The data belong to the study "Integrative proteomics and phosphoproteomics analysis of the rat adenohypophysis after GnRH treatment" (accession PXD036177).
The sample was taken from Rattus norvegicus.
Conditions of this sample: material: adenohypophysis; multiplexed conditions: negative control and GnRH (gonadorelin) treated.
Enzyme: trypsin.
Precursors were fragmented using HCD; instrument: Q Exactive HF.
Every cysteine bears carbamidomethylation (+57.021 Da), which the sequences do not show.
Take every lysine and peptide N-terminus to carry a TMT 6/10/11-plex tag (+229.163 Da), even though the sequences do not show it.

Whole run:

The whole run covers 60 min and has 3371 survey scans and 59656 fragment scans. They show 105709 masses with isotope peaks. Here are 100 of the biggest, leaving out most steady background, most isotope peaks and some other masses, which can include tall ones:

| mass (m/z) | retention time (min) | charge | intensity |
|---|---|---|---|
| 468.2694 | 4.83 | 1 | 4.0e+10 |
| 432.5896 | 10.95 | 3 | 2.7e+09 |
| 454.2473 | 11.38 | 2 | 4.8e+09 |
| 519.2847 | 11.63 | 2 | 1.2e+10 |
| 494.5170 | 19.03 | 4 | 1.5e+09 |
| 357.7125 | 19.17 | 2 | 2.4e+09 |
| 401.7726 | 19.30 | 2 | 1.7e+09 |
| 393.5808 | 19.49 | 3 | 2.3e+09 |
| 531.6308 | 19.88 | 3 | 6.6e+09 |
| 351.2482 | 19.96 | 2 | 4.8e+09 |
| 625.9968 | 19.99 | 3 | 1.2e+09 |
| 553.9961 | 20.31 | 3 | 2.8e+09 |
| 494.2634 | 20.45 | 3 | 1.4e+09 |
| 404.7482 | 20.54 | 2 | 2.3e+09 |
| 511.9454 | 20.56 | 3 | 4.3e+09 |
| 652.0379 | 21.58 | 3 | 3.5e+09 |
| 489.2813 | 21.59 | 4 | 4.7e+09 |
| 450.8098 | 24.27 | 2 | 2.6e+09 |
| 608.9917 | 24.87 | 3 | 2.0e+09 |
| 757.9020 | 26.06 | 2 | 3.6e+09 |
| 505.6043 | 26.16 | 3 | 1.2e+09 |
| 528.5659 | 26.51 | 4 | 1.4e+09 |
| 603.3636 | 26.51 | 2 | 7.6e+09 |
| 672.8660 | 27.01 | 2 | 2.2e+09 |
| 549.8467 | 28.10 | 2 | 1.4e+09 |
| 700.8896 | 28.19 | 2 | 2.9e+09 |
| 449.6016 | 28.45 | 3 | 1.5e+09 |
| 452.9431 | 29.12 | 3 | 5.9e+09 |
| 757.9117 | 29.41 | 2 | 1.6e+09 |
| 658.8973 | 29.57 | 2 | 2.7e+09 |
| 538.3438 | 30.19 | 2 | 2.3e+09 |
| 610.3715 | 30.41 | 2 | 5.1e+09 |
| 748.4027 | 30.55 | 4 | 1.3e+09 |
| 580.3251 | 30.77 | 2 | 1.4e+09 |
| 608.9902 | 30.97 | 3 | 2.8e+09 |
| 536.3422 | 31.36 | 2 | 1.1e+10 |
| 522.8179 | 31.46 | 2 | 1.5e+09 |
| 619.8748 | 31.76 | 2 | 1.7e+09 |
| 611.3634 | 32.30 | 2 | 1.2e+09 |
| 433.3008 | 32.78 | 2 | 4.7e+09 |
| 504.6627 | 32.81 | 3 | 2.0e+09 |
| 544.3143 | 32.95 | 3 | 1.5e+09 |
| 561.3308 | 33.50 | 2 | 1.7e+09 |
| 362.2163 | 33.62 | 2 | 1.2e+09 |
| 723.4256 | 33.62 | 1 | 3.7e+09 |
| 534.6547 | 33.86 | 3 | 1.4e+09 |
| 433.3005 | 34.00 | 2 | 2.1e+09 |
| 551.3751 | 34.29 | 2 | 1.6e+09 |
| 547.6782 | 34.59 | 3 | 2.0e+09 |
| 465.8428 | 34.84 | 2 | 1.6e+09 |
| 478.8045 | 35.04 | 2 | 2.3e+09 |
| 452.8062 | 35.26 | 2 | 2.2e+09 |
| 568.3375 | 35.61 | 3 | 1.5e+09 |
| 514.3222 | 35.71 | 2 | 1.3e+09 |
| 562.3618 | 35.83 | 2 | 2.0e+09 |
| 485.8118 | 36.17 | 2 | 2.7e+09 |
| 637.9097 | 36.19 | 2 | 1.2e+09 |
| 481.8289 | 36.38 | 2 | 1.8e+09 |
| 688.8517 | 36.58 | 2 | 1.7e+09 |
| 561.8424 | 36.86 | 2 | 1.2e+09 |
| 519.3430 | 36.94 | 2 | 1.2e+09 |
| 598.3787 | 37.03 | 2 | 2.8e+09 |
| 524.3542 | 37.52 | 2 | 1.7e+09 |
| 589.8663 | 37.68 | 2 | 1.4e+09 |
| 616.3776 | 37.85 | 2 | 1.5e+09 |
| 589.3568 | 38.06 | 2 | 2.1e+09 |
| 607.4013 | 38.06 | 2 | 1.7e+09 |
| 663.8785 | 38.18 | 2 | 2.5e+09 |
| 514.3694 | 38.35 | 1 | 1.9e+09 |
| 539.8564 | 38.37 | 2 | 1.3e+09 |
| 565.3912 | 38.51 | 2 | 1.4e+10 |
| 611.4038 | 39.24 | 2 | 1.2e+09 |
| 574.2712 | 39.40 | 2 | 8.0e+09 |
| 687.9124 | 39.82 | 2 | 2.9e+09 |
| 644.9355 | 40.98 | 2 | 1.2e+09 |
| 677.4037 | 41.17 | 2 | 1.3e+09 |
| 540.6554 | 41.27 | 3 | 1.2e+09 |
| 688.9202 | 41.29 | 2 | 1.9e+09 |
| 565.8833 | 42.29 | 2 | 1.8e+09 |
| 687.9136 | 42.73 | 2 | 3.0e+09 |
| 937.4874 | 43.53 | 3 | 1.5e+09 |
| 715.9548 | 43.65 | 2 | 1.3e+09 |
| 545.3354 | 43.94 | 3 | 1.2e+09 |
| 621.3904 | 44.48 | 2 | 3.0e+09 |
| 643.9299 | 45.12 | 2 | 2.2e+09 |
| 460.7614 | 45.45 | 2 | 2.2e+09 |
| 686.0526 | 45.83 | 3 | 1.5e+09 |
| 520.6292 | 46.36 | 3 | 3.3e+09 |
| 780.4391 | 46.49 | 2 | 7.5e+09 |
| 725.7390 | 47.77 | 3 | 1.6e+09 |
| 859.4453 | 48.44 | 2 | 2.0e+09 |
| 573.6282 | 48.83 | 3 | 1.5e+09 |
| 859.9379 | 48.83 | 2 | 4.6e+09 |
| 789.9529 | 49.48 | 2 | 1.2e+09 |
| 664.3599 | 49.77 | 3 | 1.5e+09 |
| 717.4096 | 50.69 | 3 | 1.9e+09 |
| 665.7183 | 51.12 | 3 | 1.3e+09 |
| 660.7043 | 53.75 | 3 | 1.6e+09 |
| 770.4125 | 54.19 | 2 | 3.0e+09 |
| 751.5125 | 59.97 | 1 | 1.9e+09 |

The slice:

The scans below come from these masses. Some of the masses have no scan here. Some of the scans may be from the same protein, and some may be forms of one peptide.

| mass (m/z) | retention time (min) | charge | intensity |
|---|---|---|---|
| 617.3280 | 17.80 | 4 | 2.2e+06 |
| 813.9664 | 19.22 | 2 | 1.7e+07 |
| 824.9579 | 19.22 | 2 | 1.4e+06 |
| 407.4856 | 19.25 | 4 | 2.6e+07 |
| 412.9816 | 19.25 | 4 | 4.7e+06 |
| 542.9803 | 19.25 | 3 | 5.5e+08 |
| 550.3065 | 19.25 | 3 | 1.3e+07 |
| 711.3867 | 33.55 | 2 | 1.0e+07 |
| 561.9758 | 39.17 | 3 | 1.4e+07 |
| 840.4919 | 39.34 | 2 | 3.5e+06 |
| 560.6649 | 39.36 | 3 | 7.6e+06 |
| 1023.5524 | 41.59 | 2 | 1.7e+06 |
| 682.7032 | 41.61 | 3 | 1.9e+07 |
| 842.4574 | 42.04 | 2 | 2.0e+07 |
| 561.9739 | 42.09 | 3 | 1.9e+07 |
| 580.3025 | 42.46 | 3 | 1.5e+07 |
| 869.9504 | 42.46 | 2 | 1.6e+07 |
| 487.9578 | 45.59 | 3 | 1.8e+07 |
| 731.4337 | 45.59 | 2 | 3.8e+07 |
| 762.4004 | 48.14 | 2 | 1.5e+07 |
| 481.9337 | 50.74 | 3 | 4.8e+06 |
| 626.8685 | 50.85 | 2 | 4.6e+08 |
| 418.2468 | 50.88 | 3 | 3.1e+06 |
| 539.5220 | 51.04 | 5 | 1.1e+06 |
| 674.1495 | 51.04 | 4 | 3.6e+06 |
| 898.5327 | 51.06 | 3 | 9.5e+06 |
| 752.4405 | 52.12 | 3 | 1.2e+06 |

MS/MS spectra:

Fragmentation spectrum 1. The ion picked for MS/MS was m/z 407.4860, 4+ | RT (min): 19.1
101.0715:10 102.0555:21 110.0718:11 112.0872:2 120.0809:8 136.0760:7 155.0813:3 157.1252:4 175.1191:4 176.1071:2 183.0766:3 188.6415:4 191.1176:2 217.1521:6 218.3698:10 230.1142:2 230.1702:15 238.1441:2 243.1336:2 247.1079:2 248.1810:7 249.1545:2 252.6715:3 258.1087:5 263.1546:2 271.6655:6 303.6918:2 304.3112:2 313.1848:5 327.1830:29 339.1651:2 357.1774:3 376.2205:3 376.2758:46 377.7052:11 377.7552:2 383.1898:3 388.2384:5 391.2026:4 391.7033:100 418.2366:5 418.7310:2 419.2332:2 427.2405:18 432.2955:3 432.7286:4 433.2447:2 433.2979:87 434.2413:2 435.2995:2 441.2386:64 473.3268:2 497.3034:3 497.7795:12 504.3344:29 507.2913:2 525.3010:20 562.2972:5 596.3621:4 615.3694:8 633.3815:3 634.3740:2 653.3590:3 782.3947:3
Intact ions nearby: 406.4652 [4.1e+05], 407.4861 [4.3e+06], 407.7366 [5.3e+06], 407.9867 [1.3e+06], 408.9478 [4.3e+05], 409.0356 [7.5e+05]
What it could be:
  ASHQEVLEAGK, secure, 99%
From: Purine nucleoside phosphorylase (Pnp, P85973)
Peak labels: 101.07 is immonium Q, 102.06 is immonium E, 110.07 is immonium H, 188.64 is y(1)++, 217.15 is y(2)++, 230.11 is int QE-CO, 230.17 is intact tag, 243.13 is int LE, 252.67 is y(3)++, 258.11 is int QE, 263.15 is b(3)++, 327.18 is b(4)++, 339.17 is int QEV-H2O, 357.18 is int QEV, 376.28 is y(1), 383.19 is b(5)-NH3++, 388.24 is b(2), 391.70 is b(5)++, 432.73 is b(6)-NH3++, 433.30 is y(2), 441.24 is b(6)++, 497.30 is a(3), 497.78 is b(7)++, 504.33 is y(3), 507.29 is b(3)-H2O, 525.30 is b(3), 562.30 is b(8)++, 615.37 is y(4)-H2O, 633.38 is y(4), 653.36 is b(4), 782.39 is b(5)

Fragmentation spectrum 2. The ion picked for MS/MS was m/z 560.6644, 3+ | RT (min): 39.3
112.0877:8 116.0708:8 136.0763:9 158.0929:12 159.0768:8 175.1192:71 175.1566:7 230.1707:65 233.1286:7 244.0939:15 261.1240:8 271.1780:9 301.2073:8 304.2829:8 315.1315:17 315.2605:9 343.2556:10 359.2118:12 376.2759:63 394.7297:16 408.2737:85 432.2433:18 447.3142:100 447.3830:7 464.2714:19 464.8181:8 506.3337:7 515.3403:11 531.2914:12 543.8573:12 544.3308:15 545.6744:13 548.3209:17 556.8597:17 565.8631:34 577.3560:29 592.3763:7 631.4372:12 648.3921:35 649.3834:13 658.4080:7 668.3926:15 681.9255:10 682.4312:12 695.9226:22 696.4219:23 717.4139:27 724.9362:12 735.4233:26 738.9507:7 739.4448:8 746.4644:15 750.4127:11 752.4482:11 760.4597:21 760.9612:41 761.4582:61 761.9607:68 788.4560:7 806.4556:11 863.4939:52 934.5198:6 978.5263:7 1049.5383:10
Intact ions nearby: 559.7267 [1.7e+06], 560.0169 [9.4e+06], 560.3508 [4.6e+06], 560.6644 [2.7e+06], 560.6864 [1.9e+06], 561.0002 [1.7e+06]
What it could be:
  AYIASAGADALAK, secure, 99%
From: Striatin-3 (Strn3, P58405)
Peak labels: 136.08 is immonium Y, 230.17 is intact tag, 244.09 is int GAD, 301.21 is b(1), 315.13 is int AGAD, 376.28 is y(1), 447.31 is y(2), 464.27 is b(2), 577.36 is b(3), 631.44 is y(4), 648.39 is b(4), 717.41 is b(5)-H2O, 735.42 is b(5), 746.46 is y(5), 788.46 is b(6)-H2O, 806.46 is b(6), 934.52 is b(8), 1049.54 is b(9)
Probable co-eluting peptide: IKDLTTPYIR (3+), giving 175.12 is y(1), 548.32 is y(4), 750.41 is y(6), 863.49 is y(7), 978.53 is y(8)

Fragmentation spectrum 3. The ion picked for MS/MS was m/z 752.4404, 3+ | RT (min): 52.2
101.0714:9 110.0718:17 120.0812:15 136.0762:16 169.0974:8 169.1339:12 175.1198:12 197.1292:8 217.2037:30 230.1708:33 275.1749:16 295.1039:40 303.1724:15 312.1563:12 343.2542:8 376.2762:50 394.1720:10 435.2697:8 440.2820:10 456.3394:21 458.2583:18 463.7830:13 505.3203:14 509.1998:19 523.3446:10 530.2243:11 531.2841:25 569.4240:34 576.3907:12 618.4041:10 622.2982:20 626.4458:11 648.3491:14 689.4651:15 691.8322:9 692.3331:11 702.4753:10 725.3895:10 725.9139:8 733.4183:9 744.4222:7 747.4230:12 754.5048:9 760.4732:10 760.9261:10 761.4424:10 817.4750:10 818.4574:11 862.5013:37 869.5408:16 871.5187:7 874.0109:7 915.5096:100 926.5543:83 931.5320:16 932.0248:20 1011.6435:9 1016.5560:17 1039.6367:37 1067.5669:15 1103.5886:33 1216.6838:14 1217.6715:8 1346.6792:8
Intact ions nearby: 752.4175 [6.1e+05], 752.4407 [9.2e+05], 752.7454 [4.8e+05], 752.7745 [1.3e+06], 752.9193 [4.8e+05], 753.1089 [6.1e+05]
What it could be:
  LIIGQN[Deamidated]GILSTPAVSCIIR, secure, 99%
From: Phosphoglucomutase-like protein 5 (Pgm5, D3ZVR9)
Peak labels: 101.07 is immonium Q, 175.12 is y(1), 230.17 is intact tag, 343.25 is b(1), 456.34 is b(2), 458.26 is y(8)++, 569.42 is b(3), 626.45 is b(4), 648.35 is y(5), 747.42 is y(6), 754.50 is b(5), 818.46 is y(7), 915.51 is y(8), 926.55 is b(7), 1011.64 is a(8), 1016.56 is y(9), 1039.64 is b(8), 1103.59 is y(10), 1216.68 is y(11)

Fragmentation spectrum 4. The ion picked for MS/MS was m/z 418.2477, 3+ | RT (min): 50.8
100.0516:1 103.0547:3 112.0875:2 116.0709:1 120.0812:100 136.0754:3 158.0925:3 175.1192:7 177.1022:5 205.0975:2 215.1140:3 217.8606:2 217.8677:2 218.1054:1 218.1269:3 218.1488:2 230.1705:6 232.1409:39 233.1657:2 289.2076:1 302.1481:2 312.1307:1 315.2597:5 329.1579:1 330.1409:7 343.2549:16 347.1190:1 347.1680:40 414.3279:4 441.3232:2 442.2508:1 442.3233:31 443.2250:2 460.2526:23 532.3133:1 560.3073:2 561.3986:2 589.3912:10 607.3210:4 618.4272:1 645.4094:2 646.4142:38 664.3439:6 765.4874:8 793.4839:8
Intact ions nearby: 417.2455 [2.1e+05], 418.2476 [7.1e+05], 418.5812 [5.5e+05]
What it could be:
  LVFGFLN[Deamidated]GR, secure, 99%
From: Purine nucleoside phosphorylase (Pnp, P85973)
Peak labels: 112.09 is immonium R-NH3, 120.08 is immonium F, 158.09 is y(1)-NH3, 175.12 is y(1), 177.10 is int FG-CO, 205.10 is int FG, 215.11 is y(2)-NH3, 230.17 is intact tag, 232.14 is y(2), 315.26 is a(1), 329.16 is y(3)-H2O, 330.14 is y(3)-NH3, 343.25 is b(1), 347.17 is y(3), 414.33 is a(2), 442.32 is b(2), 443.23 is y(4)-NH3, 460.25 is y(4), 561.40 is a(3), 589.39 is b(3), 607.32 is y(5), 646.41 is b(4), 664.34 is y(6), 765.49 is a(5), 793.48 is b(5)

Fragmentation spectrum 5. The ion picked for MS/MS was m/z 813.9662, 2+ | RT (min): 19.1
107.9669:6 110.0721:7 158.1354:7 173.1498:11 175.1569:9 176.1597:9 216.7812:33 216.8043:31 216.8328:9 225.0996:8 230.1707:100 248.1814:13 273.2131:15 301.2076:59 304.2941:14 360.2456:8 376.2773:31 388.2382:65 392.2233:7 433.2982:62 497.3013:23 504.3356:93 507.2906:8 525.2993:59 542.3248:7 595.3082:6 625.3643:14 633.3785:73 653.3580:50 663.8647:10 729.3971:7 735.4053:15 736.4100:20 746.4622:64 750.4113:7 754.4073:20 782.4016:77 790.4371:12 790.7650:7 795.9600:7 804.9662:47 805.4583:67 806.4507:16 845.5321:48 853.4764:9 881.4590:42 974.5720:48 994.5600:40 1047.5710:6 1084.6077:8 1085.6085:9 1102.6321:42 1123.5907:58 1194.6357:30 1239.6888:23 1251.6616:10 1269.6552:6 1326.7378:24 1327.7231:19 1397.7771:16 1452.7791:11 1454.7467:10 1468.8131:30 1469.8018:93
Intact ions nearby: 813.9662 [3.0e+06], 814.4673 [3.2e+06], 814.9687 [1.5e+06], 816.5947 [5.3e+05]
Same neutral mass as scan 1, in a different charge state and at about the same time. The peaks in common include scan 1's b(2), b(3), b(4), b(5), y(1), y(2), y(3) and y(4).
What it could be:
  ASHQEVLEAGK, secure, 99%
From: Purine nucleoside phosphorylase (Pnp, P85973)
Peak labels: 110.07 is immonium H, 225.10 is int SH, 230.17 is intact tag, 273.21 is a(1), 301.21 is b(1), 360.25 is a(2), 376.28 is y(1), 388.24 is b(2), 433.30 is y(2), 497.30 is a(3), 504.34 is y(3), 507.29 is b(3)-H2O, 525.30 is b(3), 625.36 is a(4), 633.38 is y(4), 653.36 is b(4), 663.86 is y(10)++, 746.46 is y(5), 754.41 is a(5), 782.40 is b(5), 804.97 is precursor-H2O++, 805.46 is precursor-NH3++, 845.53 is y(6), 974.57 is y(7), 994.56 is b(7), 1085.61 is y(8)-NH3, 1102.63 is y(8), 1123.59 is b(8), 1194.64 is b(9), 1239.69 is y(9), 1251.66 is b(10)

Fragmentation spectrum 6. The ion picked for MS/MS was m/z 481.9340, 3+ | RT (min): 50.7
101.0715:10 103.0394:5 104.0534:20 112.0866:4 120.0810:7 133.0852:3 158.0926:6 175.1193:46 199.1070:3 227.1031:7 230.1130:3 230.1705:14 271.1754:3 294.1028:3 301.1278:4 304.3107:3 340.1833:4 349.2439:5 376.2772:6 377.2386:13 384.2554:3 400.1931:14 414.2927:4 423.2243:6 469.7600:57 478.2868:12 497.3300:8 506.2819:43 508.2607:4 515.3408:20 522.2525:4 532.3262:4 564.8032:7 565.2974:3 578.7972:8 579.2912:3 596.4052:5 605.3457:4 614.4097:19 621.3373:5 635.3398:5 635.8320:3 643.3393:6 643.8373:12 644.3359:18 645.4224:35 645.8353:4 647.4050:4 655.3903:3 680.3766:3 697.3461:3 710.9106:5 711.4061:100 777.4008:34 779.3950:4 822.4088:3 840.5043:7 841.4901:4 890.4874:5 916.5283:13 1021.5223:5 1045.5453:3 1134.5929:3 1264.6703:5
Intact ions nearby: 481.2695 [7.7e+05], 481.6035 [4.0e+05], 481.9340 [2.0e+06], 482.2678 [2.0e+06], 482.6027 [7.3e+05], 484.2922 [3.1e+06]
What it could be: none found

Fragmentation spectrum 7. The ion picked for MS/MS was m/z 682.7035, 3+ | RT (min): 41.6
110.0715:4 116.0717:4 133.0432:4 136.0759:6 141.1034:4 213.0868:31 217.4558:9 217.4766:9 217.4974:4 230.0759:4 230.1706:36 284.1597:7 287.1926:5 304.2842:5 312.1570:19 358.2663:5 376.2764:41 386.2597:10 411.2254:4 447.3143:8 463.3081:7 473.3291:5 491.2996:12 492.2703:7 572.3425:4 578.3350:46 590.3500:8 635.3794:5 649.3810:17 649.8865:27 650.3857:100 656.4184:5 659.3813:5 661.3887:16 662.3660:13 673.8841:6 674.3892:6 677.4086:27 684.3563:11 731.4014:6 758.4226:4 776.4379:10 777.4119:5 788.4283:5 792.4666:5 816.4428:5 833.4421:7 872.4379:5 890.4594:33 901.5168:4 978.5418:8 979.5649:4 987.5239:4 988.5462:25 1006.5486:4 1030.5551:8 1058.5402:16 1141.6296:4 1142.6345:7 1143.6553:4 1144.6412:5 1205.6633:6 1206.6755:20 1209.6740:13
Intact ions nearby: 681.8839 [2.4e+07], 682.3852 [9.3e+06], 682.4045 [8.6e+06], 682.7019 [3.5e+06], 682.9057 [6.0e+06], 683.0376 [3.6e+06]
What it could be:
  FNVAN[Deamidated]GGPAPDVVSDK, probable, 95%
From: Phosphoglucomutase-like protein 5 (Pgm5, D3ZVR9)
Peak labels: 230.08 is int N[Deamidated]GG, 230.17 is intact tag, 312.16 is int PDV, 358.27 is y(1)-H2O, 376.28 is y(1), 411.23 is int PDVV, 491.30 is y(2), 572.34 is b(3)-H2O, 578.34 is y(3), 590.35 is b(3), 659.38 is y(4)-H2O, 661.39 is b(4), 677.41 is y(4), 684.36 is y(12)-H2O++, 833.44 is b(6), 872.44 is b(7)-H2O, 890.46 is b(7), 987.52 is b(8), 988.55 is y(7), 1030.56 is a(9), 1058.54 is b(9)

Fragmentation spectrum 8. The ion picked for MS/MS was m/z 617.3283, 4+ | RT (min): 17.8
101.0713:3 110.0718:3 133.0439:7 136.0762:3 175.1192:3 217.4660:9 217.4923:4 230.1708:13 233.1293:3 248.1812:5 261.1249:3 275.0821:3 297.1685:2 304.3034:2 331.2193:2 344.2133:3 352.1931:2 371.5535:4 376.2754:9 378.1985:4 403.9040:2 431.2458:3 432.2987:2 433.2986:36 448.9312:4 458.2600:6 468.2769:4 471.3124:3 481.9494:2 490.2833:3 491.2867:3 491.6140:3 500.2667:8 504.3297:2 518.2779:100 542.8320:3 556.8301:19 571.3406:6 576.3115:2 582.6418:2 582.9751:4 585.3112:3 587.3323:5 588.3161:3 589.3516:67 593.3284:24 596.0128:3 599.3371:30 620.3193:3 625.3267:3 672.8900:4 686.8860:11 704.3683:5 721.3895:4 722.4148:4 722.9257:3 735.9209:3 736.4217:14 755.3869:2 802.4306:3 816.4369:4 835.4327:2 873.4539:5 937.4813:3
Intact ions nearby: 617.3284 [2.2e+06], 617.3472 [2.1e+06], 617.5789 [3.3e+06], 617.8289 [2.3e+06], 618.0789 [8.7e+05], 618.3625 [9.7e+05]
What it could be:
  THTGEKPYVCNQCGK, secure, 99%
From: LOC100125368 protein (Znf57l, A1A5R0)
Peak labels: 101.07 is immonium Q, 110.07 is immonium H, 133.04 is immonium C(cam), 136.08 is immonium Y, 230.17 is intact tag, 297.17 is y(3)++, 331.22 is b(1), 371.55 is b(6)+++, 376.28 is y(1), 378.20 is b(5)++, 403.90 is b(7)+++, 433.30 is y(2), 458.26 is b(8)+++, 468.28 is b(2), 491.29 is b(9)+++, 556.83 is b(6)++, 582.64 is b(11)+++, 582.98 is b(11)+++ isotope, 593.33 is y(3), 625.33 is b(12)+++, 686.89 is b(8)++, 704.37 is y(4)-NH3, 721.39 is y(4), 736.42 is b(9)++, 755.39 is b(5), 816.44 is b(10)++, 835.43 is y(5), 873.45 is b(11)++, 937.48 is b(12)++

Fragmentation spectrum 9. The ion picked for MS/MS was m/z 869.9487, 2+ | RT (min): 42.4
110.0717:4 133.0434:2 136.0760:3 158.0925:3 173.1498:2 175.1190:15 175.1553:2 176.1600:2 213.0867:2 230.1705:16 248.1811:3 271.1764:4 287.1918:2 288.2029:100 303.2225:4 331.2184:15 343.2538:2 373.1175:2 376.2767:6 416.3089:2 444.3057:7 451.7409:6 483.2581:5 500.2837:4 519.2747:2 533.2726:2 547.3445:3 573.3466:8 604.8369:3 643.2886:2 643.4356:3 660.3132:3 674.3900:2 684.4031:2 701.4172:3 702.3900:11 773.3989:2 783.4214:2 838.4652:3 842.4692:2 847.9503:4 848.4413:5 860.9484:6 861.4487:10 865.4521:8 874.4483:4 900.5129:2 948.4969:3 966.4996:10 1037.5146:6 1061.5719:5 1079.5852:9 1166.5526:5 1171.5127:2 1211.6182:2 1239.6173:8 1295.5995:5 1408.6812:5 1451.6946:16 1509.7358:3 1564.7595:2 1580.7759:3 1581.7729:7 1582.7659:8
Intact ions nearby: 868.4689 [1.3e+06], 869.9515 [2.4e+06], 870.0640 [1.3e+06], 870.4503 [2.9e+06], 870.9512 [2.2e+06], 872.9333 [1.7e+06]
What it could be:
  TIEEYTICPDLR, secure, 99%
From: Phosphoglucomutase-like protein 5 (Pgm5, D3ZVR9)
Peak labels: 133.04 is immonium C(cam), 136.08 is immonium Y, 158.09 is y(1)-NH3, 175.12 is y(1), 213.09 is int PD, 230.17 is intact tag, 271.18 is y(2)-NH3, 288.20 is y(2), 303.22 is a(1), 331.22 is b(1), 373.12 is int CPD, 416.31 is a(2), 444.31 is b(2), 483.26 is y(4)-NH3, 500.28 is y(4), 573.35 is b(3), 643.29 is y(5)-NH3, 660.31 is y(5), 674.39 is a(4), 702.39 is b(4), 773.40 is y(6), 860.95 is precursor-H2O++, 861.45 is precursor-H2O++ isotope, 865.45 is b(5), 874.45 is y(7), 948.50 is b(6)-H2O, 966.50 is b(6), 1037.51 is y(8), 1061.57 is b(7)-H2O, 1079.59 is b(7), 1166.55 is y(9), 1211.62 is a(8), 1239.62 is b(8), 1295.60 is y(10), 1408.68 is y(11), 1451.69 is b(10)

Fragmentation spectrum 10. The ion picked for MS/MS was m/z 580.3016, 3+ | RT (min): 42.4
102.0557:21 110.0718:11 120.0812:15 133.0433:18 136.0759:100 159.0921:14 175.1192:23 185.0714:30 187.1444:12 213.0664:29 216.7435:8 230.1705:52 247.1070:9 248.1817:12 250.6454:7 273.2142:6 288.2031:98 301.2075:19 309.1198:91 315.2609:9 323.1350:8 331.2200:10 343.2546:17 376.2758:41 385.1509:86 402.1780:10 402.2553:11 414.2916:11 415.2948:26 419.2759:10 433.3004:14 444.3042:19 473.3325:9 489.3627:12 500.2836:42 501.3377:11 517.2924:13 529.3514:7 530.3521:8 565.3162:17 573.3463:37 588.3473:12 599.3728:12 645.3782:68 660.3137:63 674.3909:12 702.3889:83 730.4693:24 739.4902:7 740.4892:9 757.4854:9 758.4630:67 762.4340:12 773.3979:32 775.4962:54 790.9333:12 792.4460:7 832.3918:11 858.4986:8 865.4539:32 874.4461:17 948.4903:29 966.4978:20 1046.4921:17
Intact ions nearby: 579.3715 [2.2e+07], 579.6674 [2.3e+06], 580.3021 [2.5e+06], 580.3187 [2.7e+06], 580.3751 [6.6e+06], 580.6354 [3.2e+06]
Same neutral mass as scan 9, at another charge and at about the same time. Recurring here: that scan's b(5), b(6), y(1), y(2), y(4), y(5), y(6) and y(7).
What it could be:
  TIEEYTICPDLR, secure, 99%
From: Phosphoglucomutase-like protein 5 (Pgm5, D3ZVR9)
Peak labels: 102.06 is immonium E, 133.04 is immonium C(cam), 136.08 is immonium Y, 175.12 is y(1), 230.17 is intact tag, 250.65 is y(4)++, 288.20 is y(2), 331.22 is b(1), 444.30 is b(2), 500.28 is y(4), 573.35 is b(3), 660.31 is y(5), 674.39 is a(4), 702.39 is b(4), 773.40 is y(6), 865.45 is b(5), 874.45 is y(7), 948.49 is b(6)-H2O, 966.50 is b(6)

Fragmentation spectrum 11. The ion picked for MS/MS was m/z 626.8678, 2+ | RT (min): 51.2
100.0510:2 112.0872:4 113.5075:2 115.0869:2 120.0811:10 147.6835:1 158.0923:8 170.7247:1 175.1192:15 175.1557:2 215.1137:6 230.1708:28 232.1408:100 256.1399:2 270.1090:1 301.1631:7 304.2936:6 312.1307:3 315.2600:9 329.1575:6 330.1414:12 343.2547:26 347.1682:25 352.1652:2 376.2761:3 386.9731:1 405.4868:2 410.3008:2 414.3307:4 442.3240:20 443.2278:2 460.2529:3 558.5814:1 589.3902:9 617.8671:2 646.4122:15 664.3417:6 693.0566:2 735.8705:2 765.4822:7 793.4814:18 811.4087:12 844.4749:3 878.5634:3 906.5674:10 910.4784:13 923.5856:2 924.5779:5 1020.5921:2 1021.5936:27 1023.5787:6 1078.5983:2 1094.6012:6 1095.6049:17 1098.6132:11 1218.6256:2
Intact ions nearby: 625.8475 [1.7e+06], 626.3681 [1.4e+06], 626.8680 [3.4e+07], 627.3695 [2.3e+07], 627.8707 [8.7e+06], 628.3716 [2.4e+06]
The same neutral mass as scan 4, in a different charge state and at about the same time. Recurring here: that scan's b(3), b(4), b(5), y(1), y(2), y(3), y(4) and y(6).
What it could be:
  LVFGFLN[Deamidated]GR, secure, 99%
From: Purine nucleoside phosphorylase (Pnp, P85973)
Peak labels: 112.09 is immonium R-NH3, 120.08 is immonium F, 158.09 is y(1)-NH3, 175.12 is y(1), 215.11 is y(2)-NH3, 230.17 is intact tag, 232.14 is y(2), 315.26 is a(1), 329.16 is y(3)-H2O, 330.14 is y(3)-NH3, 343.25 is b(1), 347.17 is y(3), 352.17 is int FGF, 414.33 is a(2), 442.32 is b(2), 443.23 is y(4)-NH3, 460.25 is y(4), 589.39 is b(3), 617.87 is precursor-H2O++, 646.41 is b(4), 664.34 is y(6), 765.48 is a(5), 793.48 is b(5), 811.41 is y(7), 906.57 is b(6), 910.48 is y(8), 1021.59 is b(7)

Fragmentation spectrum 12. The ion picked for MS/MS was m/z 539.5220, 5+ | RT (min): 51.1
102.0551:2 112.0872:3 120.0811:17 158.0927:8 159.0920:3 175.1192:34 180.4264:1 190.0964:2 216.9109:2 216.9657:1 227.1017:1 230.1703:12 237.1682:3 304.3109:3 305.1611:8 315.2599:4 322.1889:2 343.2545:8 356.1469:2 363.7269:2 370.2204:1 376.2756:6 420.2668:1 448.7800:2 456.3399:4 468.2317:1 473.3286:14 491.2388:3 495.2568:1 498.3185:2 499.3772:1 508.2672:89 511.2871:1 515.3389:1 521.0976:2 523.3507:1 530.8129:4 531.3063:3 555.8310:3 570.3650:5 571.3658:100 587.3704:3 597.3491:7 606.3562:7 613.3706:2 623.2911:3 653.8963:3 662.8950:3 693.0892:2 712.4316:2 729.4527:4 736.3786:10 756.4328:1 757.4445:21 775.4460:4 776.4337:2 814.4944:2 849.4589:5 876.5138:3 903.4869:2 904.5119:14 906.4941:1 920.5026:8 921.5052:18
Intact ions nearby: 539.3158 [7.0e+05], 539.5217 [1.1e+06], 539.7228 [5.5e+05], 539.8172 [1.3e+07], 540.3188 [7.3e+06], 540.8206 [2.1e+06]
What it could be:
  VFHLLGVDTLVVTNAAGGLNPK, secure, 99%
From: Purine nucleoside phosphorylase (Pnp, P85973)
Peak labels: 120.08 is immonium F, 230.17 is intact tag, 237.17 is y(2)++, 363.73 is b(4)++, 376.28 is y(1), 420.27 is b(5)++, 448.78 is b(6)++, 473.33 is y(2), 498.32 is b(7)++, 555.83 is b(8)++, 587.37 is y(3), 597.35 is b(9)-H2O++, 606.36 is b(9)++, 613.37 is b(3), 653.90 is b(10)-H2O++, 662.90 is b(10)++, 712.43 is b(11)++, 814.49 is y(6)

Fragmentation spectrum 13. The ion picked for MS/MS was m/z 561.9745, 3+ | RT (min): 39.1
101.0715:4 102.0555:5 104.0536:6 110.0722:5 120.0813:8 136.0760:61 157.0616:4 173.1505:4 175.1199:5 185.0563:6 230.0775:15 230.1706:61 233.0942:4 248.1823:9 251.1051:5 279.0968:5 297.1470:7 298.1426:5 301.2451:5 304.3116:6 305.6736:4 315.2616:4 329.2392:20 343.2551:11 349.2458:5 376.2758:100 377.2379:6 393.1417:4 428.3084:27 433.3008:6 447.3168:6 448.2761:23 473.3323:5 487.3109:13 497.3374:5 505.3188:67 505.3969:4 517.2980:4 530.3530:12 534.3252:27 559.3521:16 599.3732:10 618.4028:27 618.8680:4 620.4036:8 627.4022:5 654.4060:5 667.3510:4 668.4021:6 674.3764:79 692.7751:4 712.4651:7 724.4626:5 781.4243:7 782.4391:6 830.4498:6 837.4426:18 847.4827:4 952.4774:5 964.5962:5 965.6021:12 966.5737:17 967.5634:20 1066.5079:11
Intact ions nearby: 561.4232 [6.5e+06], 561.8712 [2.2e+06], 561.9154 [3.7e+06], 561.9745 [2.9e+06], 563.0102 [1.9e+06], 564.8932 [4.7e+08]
What it could be:
  VVMDYN[Deamidated]NLEK, favoured, 65%
  VVMDYNN[Deamidated]LEK, outside chance, 30%
From: Purine nucleoside phosphorylase (Pnp, P85973)
Peak labels for the leading candidate: 102.06 is immonium E, 104.05 is immonium M, 136.08 is immonium Y, 230.08 is int N[Deamidated]N, 230.17 is intact tag, 251.11 is int DY-CO, 279.10 is int DY, 301.25 is a(1), 329.24 is b(1), 376.28 is y(1), 393.14 is int YN[Deamidated]N, 428.31 is b(2), 487.31 is y(2)-H2O, 505.32 is y(2), 559.35 is b(3), 618.40 is y(3), 674.38 is b(4), 830.45 is y(5)-NH3, 837.44 is b(5), 847.48 is y(5), 952.48 is b(6), 1066.51 is b(7)

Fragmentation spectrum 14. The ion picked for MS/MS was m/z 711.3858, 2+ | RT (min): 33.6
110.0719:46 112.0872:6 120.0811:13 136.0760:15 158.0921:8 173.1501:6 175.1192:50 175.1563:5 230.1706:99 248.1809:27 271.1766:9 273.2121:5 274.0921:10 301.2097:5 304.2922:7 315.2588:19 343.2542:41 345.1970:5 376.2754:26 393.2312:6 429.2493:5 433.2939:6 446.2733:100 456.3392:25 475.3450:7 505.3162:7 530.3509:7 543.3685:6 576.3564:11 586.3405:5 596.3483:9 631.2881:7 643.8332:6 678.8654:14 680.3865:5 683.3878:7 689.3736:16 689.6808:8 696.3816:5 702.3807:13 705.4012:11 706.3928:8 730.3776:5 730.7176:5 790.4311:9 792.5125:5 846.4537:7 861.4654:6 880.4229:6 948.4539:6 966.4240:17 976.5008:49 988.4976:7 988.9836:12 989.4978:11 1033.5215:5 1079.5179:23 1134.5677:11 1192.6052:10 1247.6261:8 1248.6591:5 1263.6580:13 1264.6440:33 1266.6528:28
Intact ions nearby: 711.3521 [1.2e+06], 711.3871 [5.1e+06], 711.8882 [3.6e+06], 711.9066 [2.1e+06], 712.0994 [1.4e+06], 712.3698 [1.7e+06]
What it could be:
  LLSCSADGTLR, uncertain, 50%
  LLSCSADGTIR, uncertain, 50%
From: Striatin-3 (Strn3, P58405) (or a close relative)
Peak labels for the leading candidate: 112.09 is immonium R-NH3, 158.09 is y(1)-NH3, 175.12 is y(1), 230.17 is intact tag, 271.18 is y(2)-NH3, 315.26 is a(1), 343.25 is b(1), 429.25 is y(4)-NH3, 446.27 is y(4), 456.34 is b(2), 543.37 is b(3), 702.38 is precursor-H2O++, 790.43 is b(5), 861.47 is b(6), 966.42 is y(9), 976.50 is b(7), 1033.52 is b(8), 1079.52 is y(10), 1134.57 is b(9)

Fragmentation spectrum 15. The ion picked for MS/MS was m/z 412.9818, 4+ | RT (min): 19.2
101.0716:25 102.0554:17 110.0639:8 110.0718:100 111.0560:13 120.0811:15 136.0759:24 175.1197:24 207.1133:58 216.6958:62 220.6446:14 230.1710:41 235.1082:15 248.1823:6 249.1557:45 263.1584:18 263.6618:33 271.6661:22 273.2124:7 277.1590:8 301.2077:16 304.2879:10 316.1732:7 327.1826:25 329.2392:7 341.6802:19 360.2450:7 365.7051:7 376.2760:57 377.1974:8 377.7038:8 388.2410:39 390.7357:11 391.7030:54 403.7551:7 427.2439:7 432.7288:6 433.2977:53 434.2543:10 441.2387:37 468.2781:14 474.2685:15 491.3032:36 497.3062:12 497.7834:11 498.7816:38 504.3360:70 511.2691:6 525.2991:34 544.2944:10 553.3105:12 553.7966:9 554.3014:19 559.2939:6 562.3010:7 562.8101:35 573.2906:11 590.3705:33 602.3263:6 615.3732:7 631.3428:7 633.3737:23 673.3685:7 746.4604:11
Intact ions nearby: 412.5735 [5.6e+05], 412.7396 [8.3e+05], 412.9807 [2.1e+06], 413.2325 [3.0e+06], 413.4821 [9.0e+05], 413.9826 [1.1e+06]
Relative to scan 5, the neutral mass is about 21.98 Da heavier. Shared peaks include that scan's b(1), b(2), b(3), y(1), y(2) and y(3).
What it could be:
  ASHQEVLEAGK + a sodium ion in place of a proton (+21.982 Da) (site open), probable, 90%
From: Purine nucleoside phosphorylase (Pnp, P85973)
Peak labels: 101.07 is immonium Q, 102.06 is immonium E, 110.07 is immonium H, 230.17 is intact tag, 273.21 is a(1), 301.21 is b(1), 316.17 is y(9)++++, 327.18 is b(4)++, 360.25 is a(2), 376.28 is y(1), 388.24 is b(2), 391.70 is b(5)++, 432.73 is b(6)-NH3++, 433.30 is y(2), 441.24 is b(6)++, 497.31 is a(3), 497.78 is b(7)++, 498.78 is y(7)++, 504.34 is y(3), 525.30 is b(3), 554.30 is y(8)-NH3++, 562.81 is y(8)++, 573.29 is b(8)++, 631.34 is y(9)++

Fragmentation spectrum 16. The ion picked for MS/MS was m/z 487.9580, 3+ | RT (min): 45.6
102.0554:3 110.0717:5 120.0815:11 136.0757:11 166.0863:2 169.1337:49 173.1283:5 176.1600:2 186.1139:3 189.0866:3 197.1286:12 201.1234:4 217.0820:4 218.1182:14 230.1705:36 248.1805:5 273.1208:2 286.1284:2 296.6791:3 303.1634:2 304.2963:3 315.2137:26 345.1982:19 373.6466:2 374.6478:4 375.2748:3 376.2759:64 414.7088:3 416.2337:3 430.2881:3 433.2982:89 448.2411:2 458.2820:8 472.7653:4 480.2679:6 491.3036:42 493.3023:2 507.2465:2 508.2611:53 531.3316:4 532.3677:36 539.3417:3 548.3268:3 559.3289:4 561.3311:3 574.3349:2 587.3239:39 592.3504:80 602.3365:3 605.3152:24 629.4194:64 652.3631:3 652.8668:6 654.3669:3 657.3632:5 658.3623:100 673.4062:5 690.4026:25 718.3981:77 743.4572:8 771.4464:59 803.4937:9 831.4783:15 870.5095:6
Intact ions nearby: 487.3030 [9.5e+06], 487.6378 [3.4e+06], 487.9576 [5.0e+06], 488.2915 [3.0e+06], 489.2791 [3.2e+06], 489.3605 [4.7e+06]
What it could be:
  DLEALVTDK, secure, 99%
From: Phosphoglucomutase-like protein 5 (Pgm5, D3ZVR9)
Peak labels: 102.06 is immonium E, 230.17 is intact tag, 296.68 is y(3)++, 345.20 is b(1), 376.28 is y(1), 430.29 is a(2), 458.28 is b(2), 491.30 is y(2), 574.33 is y(3)-H2O, 587.32 is b(3), 592.35 is y(3), 658.36 is b(4), 673.41 is y(4)-H2O, 771.45 is b(5), 870.51 is b(6)

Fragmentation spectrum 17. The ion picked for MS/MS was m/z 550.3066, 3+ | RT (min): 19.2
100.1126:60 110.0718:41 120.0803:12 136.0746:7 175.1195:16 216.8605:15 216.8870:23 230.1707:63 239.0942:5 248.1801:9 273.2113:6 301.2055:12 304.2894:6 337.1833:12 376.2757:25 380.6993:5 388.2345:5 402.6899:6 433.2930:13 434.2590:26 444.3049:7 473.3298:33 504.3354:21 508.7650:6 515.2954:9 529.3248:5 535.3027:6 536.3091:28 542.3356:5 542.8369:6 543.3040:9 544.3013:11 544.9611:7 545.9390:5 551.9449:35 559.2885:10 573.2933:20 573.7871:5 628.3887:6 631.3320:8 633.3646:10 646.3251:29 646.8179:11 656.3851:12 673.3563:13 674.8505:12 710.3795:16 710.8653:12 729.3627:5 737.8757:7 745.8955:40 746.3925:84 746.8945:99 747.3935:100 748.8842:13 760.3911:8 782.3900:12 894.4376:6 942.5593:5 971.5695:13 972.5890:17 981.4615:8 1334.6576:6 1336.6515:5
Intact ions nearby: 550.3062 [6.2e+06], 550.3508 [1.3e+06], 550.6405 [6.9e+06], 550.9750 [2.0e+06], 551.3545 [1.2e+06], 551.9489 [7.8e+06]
The same neutral mass as scan 15, at another charge and at about the same time. A modification may sit on another residue here, which would move the fragments between the two sites. The peaks in common include that scan's b(1), b(2), b(8)++, y(1), y(2), y(3) and y(9)++.
What it could be:
  ASHQEVLEAGK + a sodium ion in place of a proton (+21.982 Da) (site open), favoured, 70%
From: Purine nucleoside phosphorylase (Pnp, P85973), if the peptide is right
Peak labels: 110.07 is immonium H, 273.21 is a(1), 301.21 is b(1), 376.28 is y(1), 388.23 is b(2), 402.69 is b(5)++, 433.29 is y(2), 504.34 is y(3), 508.77 is b(7)++, 544.30 is precursor-H2O+++, 573.29 is b(8)++, 631.33 is y(9)++, 633.36 is y(4), 674.85 is y(10)++

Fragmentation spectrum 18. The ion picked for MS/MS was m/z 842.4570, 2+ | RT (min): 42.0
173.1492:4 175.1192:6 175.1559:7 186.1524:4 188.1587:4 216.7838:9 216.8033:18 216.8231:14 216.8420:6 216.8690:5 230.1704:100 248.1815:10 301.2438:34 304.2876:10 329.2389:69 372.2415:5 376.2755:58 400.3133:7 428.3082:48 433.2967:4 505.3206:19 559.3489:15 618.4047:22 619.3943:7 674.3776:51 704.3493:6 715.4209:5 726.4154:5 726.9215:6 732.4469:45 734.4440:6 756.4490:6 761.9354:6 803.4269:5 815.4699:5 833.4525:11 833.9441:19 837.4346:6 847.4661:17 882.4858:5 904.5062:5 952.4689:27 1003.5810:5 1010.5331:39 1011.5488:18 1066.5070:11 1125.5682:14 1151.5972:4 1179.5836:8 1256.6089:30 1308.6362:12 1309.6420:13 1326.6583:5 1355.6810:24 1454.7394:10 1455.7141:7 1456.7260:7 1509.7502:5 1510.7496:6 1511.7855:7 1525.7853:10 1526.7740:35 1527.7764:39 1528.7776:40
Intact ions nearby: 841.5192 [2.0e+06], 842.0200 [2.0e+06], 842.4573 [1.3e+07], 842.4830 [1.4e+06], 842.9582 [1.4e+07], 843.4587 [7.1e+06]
What it could be:
  VVMDYN[Deamidated]NLEK, secure, 99%
From: Purine nucleoside phosphorylase (Pnp, P85973)
Peak labels: 230.17 is intact tag, 301.24 is a(1), 329.24 is b(1), 376.28 is y(1), 400.31 is a(2), 428.31 is b(2), 505.32 is y(2), 559.35 is b(3), 618.40 is y(3), 674.38 is b(4), 715.42 is y(4)-NH3, 732.45 is y(4), 833.45 is precursor-H2O++, 833.94 is precursor-NH3++, 837.43 is b(5), 847.47 is y(5), 952.47 is b(6), 1010.53 is y(6), 1066.51 is b(7), 1125.57 is y(7), 1151.60 is a(8), 1179.58 is b(8), 1256.61 is y(8), 1308.64 is b(9), 1309.64 is b(9) isotope, 1355.68 is y(9)

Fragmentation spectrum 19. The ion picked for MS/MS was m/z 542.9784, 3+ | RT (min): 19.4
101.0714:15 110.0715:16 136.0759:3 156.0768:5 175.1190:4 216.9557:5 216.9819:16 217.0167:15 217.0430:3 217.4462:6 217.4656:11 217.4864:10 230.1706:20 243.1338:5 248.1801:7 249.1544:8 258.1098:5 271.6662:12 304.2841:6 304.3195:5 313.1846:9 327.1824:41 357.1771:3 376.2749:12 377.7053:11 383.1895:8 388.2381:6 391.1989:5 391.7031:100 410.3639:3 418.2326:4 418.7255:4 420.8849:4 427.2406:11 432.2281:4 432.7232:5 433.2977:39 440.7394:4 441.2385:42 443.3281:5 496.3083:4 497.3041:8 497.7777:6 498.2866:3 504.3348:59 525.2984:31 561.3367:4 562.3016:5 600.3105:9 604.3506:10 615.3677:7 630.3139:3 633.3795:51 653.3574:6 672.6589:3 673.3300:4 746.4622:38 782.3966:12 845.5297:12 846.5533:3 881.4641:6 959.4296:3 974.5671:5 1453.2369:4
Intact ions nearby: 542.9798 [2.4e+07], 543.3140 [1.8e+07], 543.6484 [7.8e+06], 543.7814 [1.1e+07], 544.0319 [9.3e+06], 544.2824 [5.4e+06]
Same neutral mass as scan 1, in a different charge state and at about the same time. Recurring here: that scan's b(5)++, b(6)++, b(7)++, b(8)++, y(1), y(2), y(3) and y(4).
What it could be:
  ASHQEVLEAGK, secure, 99%
From: Purine nucleoside phosphorylase (Pnp, P85973)
Peak labels: 101.07 is immonium Q, 110.07 is immonium H, 230.17 is intact tag, 243.13 is int LE, 258.11 is int QE, 327.18 is b(4)++, 357.18 is int QEV, 376.27 is y(1), 383.19 is b(5)-NH3++, 388.24 is b(2), 391.70 is b(5)++, 432.23 is b(6)-H2O++, 432.72 is b(6)-NH3++, 433.30 is y(2), 441.24 is b(6)++, 497.30 is a(3), 497.78 is b(7)++, 504.33 is y(3), 525.30 is b(3), 562.30 is b(8)++, 615.37 is y(4)-H2O, 633.38 is y(4), 653.36 is b(4), 746.46 is y(5), 782.40 is b(5), 845.53 is y(6), 881.46 is b(6), 974.57 is y(7)

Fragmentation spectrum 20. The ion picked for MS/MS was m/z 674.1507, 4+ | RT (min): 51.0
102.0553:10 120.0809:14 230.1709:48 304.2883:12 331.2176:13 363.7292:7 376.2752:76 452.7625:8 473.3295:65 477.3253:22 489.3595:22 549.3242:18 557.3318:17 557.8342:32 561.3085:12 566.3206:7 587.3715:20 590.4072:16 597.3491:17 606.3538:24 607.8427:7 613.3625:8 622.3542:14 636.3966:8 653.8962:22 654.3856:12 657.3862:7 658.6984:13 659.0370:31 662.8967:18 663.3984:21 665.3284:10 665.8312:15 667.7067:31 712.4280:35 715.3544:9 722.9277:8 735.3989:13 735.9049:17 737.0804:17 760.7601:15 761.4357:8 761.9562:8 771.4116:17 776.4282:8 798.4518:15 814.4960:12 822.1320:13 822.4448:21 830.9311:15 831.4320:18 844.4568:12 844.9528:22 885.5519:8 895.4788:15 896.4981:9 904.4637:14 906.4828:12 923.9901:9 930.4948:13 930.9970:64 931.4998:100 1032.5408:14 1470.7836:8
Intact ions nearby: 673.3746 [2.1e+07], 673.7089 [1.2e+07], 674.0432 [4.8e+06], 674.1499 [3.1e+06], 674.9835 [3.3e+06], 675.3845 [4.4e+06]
Same neutral mass as scan 12, at another charge and at about the same time. Recurring here: that scan's b(4)++, b(9)++, b(10)++, b(11)++, y(1), y(2), y(3) and y(6).
What it could be:
  VFHLLGVDTLVVTNAAGGLNPK, secure, 99%
From: Purine nucleoside phosphorylase (Pnp, P85973)
Peak labels: 120.08 is immonium F, 230.17 is intact tag, 363.73 is b(4)++, 376.28 is y(1), 473.33 is y(2), 587.37 is y(3), 597.35 is b(9)-H2O++, 606.35 is b(9)++, 613.36 is b(3), 653.90 is b(10)-H2O++, 662.90 is b(10)++, 663.40 is b(10)++ isotope, 712.43 is b(11)++, 761.96 is b(12)++, 814.50 is y(6)

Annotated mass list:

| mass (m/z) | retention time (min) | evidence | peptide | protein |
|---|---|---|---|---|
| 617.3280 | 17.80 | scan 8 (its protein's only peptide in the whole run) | THTGEKPYVCNQCGK | Znf57l (rests on one peptide) |
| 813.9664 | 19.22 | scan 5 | ASHQEVLEAGK | Pnp |
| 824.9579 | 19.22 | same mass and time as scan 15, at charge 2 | ASHQEVLEAGK with a sodium ion in place of a proton (+21.982 Da); the site is not settled | Pnp |
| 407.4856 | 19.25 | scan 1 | ASHQEVLEAGK | Pnp |
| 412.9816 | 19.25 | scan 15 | ASHQEVLEAGK with a sodium ion in place of a proton (+21.982 Da) (unlocalised) | Pnp |
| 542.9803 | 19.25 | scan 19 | ASHQEVLEAGK | Pnp |
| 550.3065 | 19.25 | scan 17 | ASHQEVLEAGK and a sodium ion in place of a proton (+21.982 Da), position not fixed by the fragments (uncertain) | Pnp, if the peptide is right |
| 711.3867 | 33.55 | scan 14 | LLSCSADGTLR (I or L uncertain) | Strn3 (or a close relative) |
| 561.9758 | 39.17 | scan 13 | VVMDYN[Deamidated]NLEK (site uncertain) | Pnp |
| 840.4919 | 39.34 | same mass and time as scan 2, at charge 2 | AYIASAGADALAK | Strn3 |
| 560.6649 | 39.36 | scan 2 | AYIASAGADALAK | Strn3 |
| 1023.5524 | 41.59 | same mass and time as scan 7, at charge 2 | FNVAN[Deamidated]GGPAPDVVSDK | Pgm5 |
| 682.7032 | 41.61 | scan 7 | FNVAN[Deamidated]GGPAPDVVSDK | Pgm5 |
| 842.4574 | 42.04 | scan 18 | VVMDYN[Deamidated]NLEK | Pnp |
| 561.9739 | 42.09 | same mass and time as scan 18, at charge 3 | VVMDYN[Deamidated]NLEK | Pnp |
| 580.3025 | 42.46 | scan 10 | TIEEYTICPDLR | Pgm5 |
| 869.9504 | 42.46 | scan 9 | TIEEYTICPDLR | Pgm5 |
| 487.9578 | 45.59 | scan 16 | DLEALVTDK | Pgm5 |
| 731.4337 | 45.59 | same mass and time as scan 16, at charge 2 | DLEALVTDK | Pgm5 |
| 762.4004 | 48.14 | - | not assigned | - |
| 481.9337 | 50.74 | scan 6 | not assigned | - |
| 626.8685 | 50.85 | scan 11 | LVFGFLN[Deamidated]GR | Pnp |
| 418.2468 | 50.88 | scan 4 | LVFGFLN[Deamidated]GR | Pnp |
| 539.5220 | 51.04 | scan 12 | VFHLLGVDTLVVTNAAGGLNPK | Pnp |
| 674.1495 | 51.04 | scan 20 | VFHLLGVDTLVVTNAAGGLNPK | Pnp |
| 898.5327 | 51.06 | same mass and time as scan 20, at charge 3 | VFHLLGVDTLVVTNAAGGLNPK | Pnp |
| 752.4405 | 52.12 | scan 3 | LIIGQN[Deamidated]GILSTPAVSCIIR | Pgm5 |

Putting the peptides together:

- Scans 1, 4, 5, 11, 12, 13, 15, 18, 19 and 20: 4 peptides of Purine nucleoside phosphorylase (Pnp, P85973). These scans cover residues 68-76, 102-123 and 245-265 of its 289 residues. Scan 17 may belong here too.
- Scans 2 and 14: 2 peptides of Striatin-3 (Strn3, P58405). These scans cover residues 598-608 and 779-791 of its 794 residues. 1 of the peptides could also come from a close relative.
- Scans 3, 7, 9, 10 and 16: 4 peptides of Phosphoglucomutase-like protein 5 (Pgm5, D3ZVR9). These scans cover residues 91-109, 136-151, 158-169 and 449-457 of its 567 residues.